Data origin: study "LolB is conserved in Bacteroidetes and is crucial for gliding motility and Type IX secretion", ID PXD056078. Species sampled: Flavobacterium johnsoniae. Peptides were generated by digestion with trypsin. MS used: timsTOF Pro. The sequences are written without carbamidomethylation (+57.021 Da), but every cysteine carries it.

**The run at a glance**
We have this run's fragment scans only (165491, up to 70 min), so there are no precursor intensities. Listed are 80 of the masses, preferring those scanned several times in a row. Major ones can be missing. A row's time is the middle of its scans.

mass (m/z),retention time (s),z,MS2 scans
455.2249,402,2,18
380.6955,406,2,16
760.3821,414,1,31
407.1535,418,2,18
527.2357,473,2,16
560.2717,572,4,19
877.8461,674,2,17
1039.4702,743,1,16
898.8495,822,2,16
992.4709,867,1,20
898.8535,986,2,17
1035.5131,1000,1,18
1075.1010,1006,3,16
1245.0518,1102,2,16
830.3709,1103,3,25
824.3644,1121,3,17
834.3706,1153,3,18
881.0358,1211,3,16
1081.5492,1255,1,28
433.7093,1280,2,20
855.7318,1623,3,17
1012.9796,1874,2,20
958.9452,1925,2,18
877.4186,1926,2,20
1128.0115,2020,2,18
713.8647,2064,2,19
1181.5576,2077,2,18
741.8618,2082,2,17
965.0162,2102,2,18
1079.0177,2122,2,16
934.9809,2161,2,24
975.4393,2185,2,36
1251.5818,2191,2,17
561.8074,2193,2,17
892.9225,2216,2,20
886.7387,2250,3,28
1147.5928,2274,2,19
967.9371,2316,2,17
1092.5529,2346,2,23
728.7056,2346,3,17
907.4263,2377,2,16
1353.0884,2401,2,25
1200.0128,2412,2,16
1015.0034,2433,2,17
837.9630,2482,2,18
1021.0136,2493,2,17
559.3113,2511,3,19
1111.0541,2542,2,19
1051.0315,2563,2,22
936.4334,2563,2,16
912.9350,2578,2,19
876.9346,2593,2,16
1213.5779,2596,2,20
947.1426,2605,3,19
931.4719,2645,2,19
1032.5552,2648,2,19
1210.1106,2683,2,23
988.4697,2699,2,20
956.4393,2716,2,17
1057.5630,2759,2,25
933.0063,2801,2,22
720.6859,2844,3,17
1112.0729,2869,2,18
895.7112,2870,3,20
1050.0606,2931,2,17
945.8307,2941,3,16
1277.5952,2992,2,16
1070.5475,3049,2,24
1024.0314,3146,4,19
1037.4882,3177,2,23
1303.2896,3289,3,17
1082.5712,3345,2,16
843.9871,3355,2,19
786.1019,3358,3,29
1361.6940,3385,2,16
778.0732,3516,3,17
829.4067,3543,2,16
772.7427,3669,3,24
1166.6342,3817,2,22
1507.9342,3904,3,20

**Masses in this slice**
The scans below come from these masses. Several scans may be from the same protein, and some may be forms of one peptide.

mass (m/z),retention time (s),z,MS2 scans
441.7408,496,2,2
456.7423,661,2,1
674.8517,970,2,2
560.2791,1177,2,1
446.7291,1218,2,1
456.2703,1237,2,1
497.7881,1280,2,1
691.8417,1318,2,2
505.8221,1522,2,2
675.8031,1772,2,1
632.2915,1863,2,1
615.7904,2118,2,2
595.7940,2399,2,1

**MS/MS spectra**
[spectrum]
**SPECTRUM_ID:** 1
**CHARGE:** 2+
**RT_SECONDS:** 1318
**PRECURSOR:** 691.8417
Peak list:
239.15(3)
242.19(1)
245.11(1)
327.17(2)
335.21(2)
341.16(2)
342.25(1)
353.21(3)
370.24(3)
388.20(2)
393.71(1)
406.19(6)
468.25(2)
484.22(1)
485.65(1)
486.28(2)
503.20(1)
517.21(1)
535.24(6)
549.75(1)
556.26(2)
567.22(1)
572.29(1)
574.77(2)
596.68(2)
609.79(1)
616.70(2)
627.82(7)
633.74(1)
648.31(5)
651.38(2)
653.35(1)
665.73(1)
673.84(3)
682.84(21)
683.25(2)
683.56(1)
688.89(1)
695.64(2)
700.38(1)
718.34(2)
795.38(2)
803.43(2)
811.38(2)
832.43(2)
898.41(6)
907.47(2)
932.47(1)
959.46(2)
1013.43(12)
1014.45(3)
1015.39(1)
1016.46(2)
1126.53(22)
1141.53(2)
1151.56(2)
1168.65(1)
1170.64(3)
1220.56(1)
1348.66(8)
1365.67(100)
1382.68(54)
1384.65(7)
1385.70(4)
Match: QKLDSYLEGSDK
Confidence: confident, 99%
Fragment annotation: 406.19 y4 | 535.24 y5 | 811.38 y7 | 898.41 y8 | 1013.43 y9 | 1126.53 y10 | 627.82 y11^2 | 370.24 b3 | 245.11 y2-NH3 | 239.15 b2-H2O | 353.21 b3-NH3 | 468.25 b4-NH3 | 718.34 b6-NH3 | 609.79 b11-H2O^2 | 342.25 a3 | 682.84 precursor-H2O^2 | 1382.68 precursor

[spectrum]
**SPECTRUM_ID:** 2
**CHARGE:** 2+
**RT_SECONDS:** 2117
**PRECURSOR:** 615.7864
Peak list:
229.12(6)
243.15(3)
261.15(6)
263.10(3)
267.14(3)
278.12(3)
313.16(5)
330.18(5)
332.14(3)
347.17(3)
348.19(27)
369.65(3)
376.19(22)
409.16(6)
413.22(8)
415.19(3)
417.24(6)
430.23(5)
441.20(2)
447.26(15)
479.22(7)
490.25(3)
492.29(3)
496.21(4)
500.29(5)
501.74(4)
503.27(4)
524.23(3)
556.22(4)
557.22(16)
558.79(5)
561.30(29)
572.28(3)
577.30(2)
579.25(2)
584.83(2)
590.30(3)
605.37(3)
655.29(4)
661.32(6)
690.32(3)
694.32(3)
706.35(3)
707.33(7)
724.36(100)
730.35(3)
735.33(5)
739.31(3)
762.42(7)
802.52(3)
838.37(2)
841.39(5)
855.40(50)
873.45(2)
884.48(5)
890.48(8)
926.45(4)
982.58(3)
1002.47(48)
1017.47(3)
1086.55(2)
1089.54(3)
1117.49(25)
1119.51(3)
Match: LDFMYNVSNK
Confidence: fairly confident, 90%
Fragment annotation: 261.15 y2 | 348.19 y3 | 447.26 y4 | 561.30 y5 | 724.36 y6 | 855.40 y7 | 1002.47 y8 | 501.74 y8^2 | 1117.49 y9 | 229.12 b2 | 376.19 b3 | 330.18 y3-H2O | 430.23 y4-NH3 | 706.35 y6-H2O | 707.33 y6-NH3 | 838.37 y7-NH3 | 263.10 DF internal | 278.12 YN internal | 415.19 NVSN internal

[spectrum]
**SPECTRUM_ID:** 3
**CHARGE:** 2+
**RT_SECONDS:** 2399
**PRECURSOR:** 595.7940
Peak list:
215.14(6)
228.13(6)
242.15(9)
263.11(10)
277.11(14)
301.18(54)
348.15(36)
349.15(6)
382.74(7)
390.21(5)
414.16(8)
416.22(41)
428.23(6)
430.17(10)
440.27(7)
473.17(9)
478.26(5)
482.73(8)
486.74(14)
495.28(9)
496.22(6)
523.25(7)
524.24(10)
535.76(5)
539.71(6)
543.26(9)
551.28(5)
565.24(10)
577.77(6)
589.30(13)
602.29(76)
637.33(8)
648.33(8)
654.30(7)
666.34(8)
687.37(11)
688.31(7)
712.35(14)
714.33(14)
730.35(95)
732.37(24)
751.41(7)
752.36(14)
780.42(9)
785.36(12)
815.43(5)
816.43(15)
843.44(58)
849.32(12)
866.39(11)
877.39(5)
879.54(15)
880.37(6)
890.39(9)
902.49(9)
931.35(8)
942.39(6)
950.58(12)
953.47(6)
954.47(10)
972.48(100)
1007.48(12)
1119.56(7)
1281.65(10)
Match: AFELQWDPGK
Confidence: confident, 99%
Fragment annotation: 301.18 y3 | 416.22 y4 | 602.29 y5 | 730.35 y6 | 843.44 y7 | 972.48 y8 | 486.74 y8^2 | 1119.56 y9 | 348.15 b3 | 589.30 b5 | 890.39 b7 | 712.35 y6-H2O | 954.47 y8-H2O | 242.15 LQ internal | 428.23 LQW internal | 430.17 QWD internal | 543.26 LQWD internal

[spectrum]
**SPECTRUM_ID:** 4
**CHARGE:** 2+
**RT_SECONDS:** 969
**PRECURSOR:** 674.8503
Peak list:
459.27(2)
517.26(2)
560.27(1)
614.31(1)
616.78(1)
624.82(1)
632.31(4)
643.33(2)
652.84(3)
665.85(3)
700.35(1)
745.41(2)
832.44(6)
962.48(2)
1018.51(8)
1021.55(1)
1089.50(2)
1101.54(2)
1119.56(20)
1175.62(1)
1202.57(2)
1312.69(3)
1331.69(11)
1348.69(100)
Match: TKTGESIEENIK
Confidence: confident, 99%
Fragment annotation: 632.31 y5 | 745.41 y6 | 832.44 y7 | 1018.51 y9 | 1119.56 y10 | 560.27 y10^2 | 517.26 b5 | 1089.50 b10 | 1202.57 b11 | 614.31 y5-H2O | 1101.54 y10-H2O | 700.35 b7-NH3 | 665.85 precursor-H2O^2 | 1348.69 precursor

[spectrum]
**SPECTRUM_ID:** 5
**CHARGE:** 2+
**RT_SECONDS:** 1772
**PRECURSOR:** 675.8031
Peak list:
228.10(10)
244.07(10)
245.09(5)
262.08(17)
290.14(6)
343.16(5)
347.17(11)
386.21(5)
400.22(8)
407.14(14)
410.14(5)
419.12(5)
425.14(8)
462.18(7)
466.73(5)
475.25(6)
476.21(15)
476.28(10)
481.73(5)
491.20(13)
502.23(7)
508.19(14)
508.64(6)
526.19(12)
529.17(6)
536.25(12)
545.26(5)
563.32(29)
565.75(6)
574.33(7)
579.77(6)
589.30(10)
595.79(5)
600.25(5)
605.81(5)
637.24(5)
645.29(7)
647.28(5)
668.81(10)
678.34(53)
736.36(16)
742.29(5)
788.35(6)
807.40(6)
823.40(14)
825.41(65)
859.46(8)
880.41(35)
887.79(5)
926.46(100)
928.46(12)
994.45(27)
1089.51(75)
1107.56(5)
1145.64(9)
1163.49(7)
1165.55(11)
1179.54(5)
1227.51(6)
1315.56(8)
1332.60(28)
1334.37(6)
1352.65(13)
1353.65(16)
Match: CTYTFDSTLSR
Confidence: confident, 99%
Fragment annotation: 476.28 y4 | 563.32 y5 | 678.34 y6 | 825.41 y7 | 926.46 y8 | 1089.51 y9 | 545.26 y9^2 | 595.79 y10^2 | 262.08 b2 | 425.14 b3 | 526.19 b4 | 807.40 y7-H2O | 536.25 y9-H2O^2 | 244.07 b2-H2O | 407.14 b3-H2O | 508.19 b4-H2O

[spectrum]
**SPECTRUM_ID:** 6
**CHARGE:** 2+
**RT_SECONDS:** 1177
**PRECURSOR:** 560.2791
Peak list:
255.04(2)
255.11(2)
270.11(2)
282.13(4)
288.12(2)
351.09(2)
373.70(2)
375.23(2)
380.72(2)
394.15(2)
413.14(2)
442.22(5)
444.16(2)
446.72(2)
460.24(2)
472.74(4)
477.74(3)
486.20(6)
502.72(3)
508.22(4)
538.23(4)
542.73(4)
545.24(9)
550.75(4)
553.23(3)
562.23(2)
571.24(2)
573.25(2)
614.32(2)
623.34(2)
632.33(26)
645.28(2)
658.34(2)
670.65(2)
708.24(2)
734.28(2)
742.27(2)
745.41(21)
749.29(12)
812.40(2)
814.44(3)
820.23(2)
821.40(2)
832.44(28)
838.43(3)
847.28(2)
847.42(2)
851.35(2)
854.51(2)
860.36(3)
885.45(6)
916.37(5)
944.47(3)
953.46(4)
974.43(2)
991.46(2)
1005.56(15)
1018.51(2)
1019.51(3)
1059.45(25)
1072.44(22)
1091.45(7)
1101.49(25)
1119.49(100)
Relative to scan 4, the neutral mass is about 229.14 Da lighter. Recurring here: scan 4's y5, y6, y7 and y9. Shifted by that mass: that scan's b5 to 288.12 (b3 here), b10 to 860.36 (b8 here).
Match: TGESIEENIK
Confidence: confident, 99%
Fragment annotation: 632.33 y5 | 745.41 y6 | 832.44 y7 | 1018.51 y9 | 288.12 b3 | 860.36 b8 | 614.32 y5-H2O | 814.44 y7-H2O | 270.11 b3-H2O

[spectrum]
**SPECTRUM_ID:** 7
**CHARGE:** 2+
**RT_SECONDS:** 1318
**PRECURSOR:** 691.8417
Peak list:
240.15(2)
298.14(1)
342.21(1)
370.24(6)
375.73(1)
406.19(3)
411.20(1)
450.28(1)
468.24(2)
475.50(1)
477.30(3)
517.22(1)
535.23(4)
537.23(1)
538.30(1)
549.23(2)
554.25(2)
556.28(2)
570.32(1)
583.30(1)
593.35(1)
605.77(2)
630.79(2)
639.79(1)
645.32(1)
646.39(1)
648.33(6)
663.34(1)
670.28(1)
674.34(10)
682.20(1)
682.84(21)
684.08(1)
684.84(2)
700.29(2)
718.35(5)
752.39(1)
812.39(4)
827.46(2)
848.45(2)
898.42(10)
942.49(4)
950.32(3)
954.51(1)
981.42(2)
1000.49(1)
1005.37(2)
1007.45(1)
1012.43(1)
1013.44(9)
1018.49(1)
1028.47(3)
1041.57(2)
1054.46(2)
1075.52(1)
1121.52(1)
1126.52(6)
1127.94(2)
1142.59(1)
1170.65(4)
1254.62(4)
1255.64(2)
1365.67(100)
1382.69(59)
The same precursor as scan 1 and at about the same time. The peaks in common include that scan's b3, y4, y5, y8, y9 and y10.
Match: QKLDSYLEGSDK
Confidence: confident, 99%
Fragment annotation: 406.19 y4 | 535.23 y5 | 898.42 y8 | 1013.44 y9 | 1126.52 y10 | 1254.62 y11 | 370.24 b3 | 848.45 b7 | 517.22 y5-H2O | 468.24 b4-NH3 | 718.35 b6-NH3 | 682.84 precursor-H2O^2

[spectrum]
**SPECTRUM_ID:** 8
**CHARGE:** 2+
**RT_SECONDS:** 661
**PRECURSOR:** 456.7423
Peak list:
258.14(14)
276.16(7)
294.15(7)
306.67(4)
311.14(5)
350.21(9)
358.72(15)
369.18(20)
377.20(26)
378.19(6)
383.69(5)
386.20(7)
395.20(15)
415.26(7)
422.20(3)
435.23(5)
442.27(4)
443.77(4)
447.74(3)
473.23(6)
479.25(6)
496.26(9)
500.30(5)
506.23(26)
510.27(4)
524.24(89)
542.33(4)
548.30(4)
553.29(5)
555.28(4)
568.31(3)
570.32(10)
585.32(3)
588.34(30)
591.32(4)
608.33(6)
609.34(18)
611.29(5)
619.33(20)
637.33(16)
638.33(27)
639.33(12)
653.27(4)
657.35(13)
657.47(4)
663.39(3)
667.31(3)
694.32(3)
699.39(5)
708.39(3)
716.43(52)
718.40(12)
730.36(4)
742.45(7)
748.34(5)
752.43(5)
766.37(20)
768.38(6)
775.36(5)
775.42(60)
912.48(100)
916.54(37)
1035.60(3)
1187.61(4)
Match: HGVTEIEK
Confidence: confident, 99%
Fragment annotation: 276.16 y2 | 619.33 y5 | 718.40 y6 | 775.42 y7 | 294.15 b3 | 395.20 b4 | 524.24 b5 | 637.33 b6 | 766.37 b7 | 383.69 b7^2 | 258.14 y2-H2O | 377.20 b4-H2O | 506.23 b5-H2O | 447.74 precursor-H2O^2 | 912.48 precursor

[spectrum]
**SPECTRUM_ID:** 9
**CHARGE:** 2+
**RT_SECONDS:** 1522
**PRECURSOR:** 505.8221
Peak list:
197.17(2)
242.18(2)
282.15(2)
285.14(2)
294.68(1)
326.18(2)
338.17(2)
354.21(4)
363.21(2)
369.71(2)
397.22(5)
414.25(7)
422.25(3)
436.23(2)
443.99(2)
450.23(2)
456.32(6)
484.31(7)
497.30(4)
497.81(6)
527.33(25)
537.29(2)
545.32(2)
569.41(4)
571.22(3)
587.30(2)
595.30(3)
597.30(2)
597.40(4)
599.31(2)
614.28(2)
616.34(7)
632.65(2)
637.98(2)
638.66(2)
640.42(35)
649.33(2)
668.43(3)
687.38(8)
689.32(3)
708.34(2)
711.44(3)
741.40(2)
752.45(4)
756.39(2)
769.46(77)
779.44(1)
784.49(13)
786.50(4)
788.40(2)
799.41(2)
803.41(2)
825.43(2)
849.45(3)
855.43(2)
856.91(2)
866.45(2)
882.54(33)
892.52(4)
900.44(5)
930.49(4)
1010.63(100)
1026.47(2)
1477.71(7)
Match: KIEILAPAR
Confidence: confident, 99%
Fragment annotation: 414.25 y4 | 527.33 y5 | 640.42 y6 | 769.46 y7 | 882.54 y8 | 484.31 b4 | 597.40 b5 | 668.43 b6 | 326.18 y3-NH3 | 397.22 y4-NH3 | 354.21 b3-NH3 | 456.32 a4 | 497.30 precursor-NH3^2 | 1010.63 precursor

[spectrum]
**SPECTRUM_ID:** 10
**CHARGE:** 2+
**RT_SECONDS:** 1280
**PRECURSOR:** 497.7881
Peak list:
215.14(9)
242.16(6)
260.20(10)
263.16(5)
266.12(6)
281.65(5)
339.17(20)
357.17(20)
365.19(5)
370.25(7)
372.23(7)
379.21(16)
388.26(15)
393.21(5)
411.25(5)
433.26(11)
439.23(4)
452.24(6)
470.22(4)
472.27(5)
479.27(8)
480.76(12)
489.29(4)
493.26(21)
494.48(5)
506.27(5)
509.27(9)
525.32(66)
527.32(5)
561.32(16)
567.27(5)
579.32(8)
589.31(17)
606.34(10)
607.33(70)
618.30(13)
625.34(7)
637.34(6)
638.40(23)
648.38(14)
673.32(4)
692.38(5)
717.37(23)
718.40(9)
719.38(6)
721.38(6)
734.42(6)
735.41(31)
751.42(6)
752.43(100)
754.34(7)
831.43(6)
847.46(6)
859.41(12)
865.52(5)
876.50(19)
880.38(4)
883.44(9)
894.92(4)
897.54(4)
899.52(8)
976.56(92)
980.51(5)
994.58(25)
Match: ELNLHQIK
Confidence: confident, 99%
Fragment annotation: 260.20 y2 | 388.26 y3 | 525.32 y4 | 263.16 y4^2 | 638.40 y5 | 752.43 y6 | 865.52 y7 | 433.26 y7^2 | 357.17 b3 | 735.41 y6-NH3 | 339.17 b3-H2O | 452.24 b4-H2O | 589.31 b5-H2O | 717.37 b6-H2O | 831.43 b7-NH3 | 215.14 a2 | 266.12 HQ internal | 365.19 NLH internal | 379.21 LHQ internal

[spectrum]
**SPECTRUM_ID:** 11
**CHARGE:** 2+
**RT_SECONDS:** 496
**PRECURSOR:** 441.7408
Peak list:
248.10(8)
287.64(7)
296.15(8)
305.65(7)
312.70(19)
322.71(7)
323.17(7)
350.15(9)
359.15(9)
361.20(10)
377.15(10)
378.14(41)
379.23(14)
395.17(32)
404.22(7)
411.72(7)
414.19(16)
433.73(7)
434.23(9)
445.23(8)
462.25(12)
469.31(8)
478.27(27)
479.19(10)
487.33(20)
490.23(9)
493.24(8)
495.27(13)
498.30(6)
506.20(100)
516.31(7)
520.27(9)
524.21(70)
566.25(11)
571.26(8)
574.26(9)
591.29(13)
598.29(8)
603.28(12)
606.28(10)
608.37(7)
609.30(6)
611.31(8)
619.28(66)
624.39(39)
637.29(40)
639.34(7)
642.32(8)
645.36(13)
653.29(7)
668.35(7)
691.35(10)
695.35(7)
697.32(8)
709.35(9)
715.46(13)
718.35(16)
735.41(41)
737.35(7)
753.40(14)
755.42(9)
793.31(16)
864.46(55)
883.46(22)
Match: EEHQLVK
Confidence: fairly confident, 90%
Fragment annotation: 487.33 y4 | 624.39 y5 | 312.70 y5^2 | 524.21 b4 | 637.29 b5 | 735.41 y6-H2O | 378.14 b3-H2O | 506.20 b4-H2O | 619.28 b5-H2O | 718.35 b6-H2O | 609.30 a5

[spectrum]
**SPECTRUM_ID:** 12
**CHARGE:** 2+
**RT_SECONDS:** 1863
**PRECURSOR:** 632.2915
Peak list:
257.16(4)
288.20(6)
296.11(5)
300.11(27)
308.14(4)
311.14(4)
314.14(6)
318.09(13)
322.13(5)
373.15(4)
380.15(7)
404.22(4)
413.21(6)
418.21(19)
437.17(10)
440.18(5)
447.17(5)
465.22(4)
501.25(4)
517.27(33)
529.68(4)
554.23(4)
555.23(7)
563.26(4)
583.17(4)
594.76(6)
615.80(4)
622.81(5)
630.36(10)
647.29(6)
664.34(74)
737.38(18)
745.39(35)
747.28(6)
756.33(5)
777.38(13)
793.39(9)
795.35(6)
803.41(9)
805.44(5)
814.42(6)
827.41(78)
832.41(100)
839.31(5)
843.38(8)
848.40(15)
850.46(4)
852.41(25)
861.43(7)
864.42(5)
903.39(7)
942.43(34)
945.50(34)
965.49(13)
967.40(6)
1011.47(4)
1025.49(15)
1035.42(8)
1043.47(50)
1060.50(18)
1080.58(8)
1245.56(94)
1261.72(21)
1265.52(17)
Match: GYTDYFVNER
Confidence: confident, 99%
Fragment annotation: 418.21 y3 | 517.27 y4 | 664.34 y5 | 827.41 y6 | 942.43 y7 | 1043.47 y8 | 437.17 b4 | 594.76 y9-H2O^2 | 380.15 YTD internal

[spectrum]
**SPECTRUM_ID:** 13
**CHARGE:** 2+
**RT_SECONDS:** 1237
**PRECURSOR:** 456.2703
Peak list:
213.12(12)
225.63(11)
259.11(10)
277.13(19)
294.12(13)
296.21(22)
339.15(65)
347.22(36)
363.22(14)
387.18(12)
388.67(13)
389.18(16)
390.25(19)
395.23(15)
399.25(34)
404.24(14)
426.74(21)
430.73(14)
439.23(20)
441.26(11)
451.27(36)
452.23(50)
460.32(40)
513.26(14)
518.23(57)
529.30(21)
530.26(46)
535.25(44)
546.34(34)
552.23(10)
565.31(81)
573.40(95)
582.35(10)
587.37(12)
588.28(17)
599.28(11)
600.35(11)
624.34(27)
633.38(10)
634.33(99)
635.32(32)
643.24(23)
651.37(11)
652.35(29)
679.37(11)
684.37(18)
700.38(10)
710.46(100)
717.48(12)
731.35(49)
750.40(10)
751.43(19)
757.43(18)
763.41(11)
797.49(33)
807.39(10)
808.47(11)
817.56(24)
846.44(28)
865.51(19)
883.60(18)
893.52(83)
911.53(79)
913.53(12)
Match: NSHLLSIK
Confidence: confident, 99%
Fragment annotation: 347.22 y3 | 460.32 y4 | 573.40 y5 | 710.46 y6 | 797.49 y7 | 399.25 y7^2 | 339.15 b3 | 452.23 b4 | 565.31 b5 | 652.35 b6 | 390.25 y7-H2O^2 | 634.33 b6-H2O | 635.32 b6-NH3 | 624.34 a6 | 911.53 precursor | 451.27 SHLL internal

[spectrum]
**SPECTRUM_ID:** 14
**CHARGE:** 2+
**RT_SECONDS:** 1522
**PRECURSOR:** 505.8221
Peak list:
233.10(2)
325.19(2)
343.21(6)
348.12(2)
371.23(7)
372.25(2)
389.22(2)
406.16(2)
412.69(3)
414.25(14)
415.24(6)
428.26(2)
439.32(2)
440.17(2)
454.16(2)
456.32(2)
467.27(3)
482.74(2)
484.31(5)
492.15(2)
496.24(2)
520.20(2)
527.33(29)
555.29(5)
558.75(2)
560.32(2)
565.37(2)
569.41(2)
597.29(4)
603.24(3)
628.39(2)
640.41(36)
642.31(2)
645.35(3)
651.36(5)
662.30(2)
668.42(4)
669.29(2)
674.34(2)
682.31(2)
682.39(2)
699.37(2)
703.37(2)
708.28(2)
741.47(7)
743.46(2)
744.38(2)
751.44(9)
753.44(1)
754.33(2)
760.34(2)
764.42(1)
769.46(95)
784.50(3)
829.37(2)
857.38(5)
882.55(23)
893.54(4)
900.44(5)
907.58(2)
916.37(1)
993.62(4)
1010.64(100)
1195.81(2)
Same precursor as scan 9 and at about the same time. The peaks in common include that scan's b4, b6, y4, y5, y6, y7 and y8.
Match: KIEILAPAR
Confidence: confident, 99%
Fragment annotation: 343.21 y3 | 414.25 y4 | 527.33 y5 | 640.41 y6 | 769.46 y7 | 882.55 y8 | 371.23 b3 | 484.31 b4 | 668.42 b6 | 751.44 y7-H2O | 456.32 a4 | 1010.64 precursor

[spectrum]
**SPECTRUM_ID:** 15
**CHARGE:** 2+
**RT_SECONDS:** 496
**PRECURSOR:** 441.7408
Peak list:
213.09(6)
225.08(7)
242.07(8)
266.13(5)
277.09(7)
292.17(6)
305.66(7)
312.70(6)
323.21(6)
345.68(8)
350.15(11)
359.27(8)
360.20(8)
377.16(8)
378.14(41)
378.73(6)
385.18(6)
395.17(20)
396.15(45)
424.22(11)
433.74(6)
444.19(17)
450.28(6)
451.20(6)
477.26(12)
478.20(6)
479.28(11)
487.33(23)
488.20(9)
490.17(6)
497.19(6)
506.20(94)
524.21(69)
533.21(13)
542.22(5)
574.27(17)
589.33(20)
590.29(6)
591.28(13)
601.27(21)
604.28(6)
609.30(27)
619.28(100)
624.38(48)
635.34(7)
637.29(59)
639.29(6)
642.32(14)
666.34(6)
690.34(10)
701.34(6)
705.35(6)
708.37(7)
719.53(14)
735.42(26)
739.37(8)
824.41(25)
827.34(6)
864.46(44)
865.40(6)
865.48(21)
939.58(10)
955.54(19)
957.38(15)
Same precursor as scan 11 and at about the same time. The peaks in common include that scan's b4, b5, y4, y5 and y5^2.
Match: EEHQLVK
Confidence: fairly confident, 95%
Fragment annotation: 359.27 y3 | 487.33 y4 | 624.38 y5 | 312.70 y5^2 | 396.15 b3 | 524.21 b4 | 637.29 b5 | 735.42 y6-H2O | 378.14 b3-H2O | 506.20 b4-H2O | 619.28 b5-H2O | 609.30 a5 | 266.13 HQ internal

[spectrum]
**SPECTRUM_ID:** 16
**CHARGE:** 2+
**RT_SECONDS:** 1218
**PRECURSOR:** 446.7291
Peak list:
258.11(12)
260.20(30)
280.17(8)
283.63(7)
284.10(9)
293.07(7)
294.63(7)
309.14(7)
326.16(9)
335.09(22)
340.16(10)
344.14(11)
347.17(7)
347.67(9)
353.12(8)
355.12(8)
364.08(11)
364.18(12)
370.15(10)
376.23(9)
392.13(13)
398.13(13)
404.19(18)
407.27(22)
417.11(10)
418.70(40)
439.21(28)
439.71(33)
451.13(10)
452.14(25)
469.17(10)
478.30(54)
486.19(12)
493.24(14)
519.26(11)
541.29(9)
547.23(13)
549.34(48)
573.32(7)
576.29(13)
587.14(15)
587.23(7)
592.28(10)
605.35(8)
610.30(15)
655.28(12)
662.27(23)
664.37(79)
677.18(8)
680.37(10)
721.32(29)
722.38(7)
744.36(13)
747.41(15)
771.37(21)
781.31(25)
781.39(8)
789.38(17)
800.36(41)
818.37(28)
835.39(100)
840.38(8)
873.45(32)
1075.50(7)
Match: NNDAAFIK
Confidence: confident, 99%
Fragment annotation: 260.20 y2 | 407.27 y3 | 478.30 y4 | 549.34 y5 | 664.37 y6 | 486.19 b5 | 398.13 b4-NH3 | 469.17 b5-NH3 | 258.11 DAA internal

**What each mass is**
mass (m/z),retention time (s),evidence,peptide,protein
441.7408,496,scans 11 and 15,EEHQLVK,Peptidase family U32 (A5FJ37)
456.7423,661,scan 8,HGVTEIEK,Peptidase family U32 (A5FJ37)
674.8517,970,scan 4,TKTGESIEENIK,Peptidase family U32 (A5FJ37)
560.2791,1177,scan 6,TGESIEENIK,Peptidase family U32 (A5FJ37)
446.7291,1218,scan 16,NNDAAFIK,Peptidase family U32 (A5FJ37)
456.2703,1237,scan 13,NSHLLSIK,Peptidase family U32 (A5FJ37)
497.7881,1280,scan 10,ELNLHQIK,Peptidase family U32 (A5FJ37)
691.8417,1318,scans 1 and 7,QKLDSYLEGSDK,Peptidase family U32 (A5FJ37)
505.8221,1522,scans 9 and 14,KIEILAPAR,Peptidase family U32 (A5FJ37)
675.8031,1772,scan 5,CTYTFDSTLSR,Peptidase family U32 (A5FJ37)
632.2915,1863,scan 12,GYTDYFVNER,Peptidase family U32 (A5FJ37)
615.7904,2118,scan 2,LDFMYNVSNK,Peptidase family U32 (A5FJ37)
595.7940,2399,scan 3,AFELQWDPGK,Peptidase family U32 (A5FJ37)

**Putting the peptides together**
- Scans 1, 2, 3, 4, 5, 6, 7, 8, 9, 10, 11, 12, 13, 14, 15 and 16: 13 peptides of Peptidase family U32 (Fjoh_1744, A5FJ37). These scans cover residues 4-12, 140-147, 210-217, 257-268, 277-287, 292-301, 382-389, 437-448, 501-507, 517-526 and 535-552 of its 622 residues.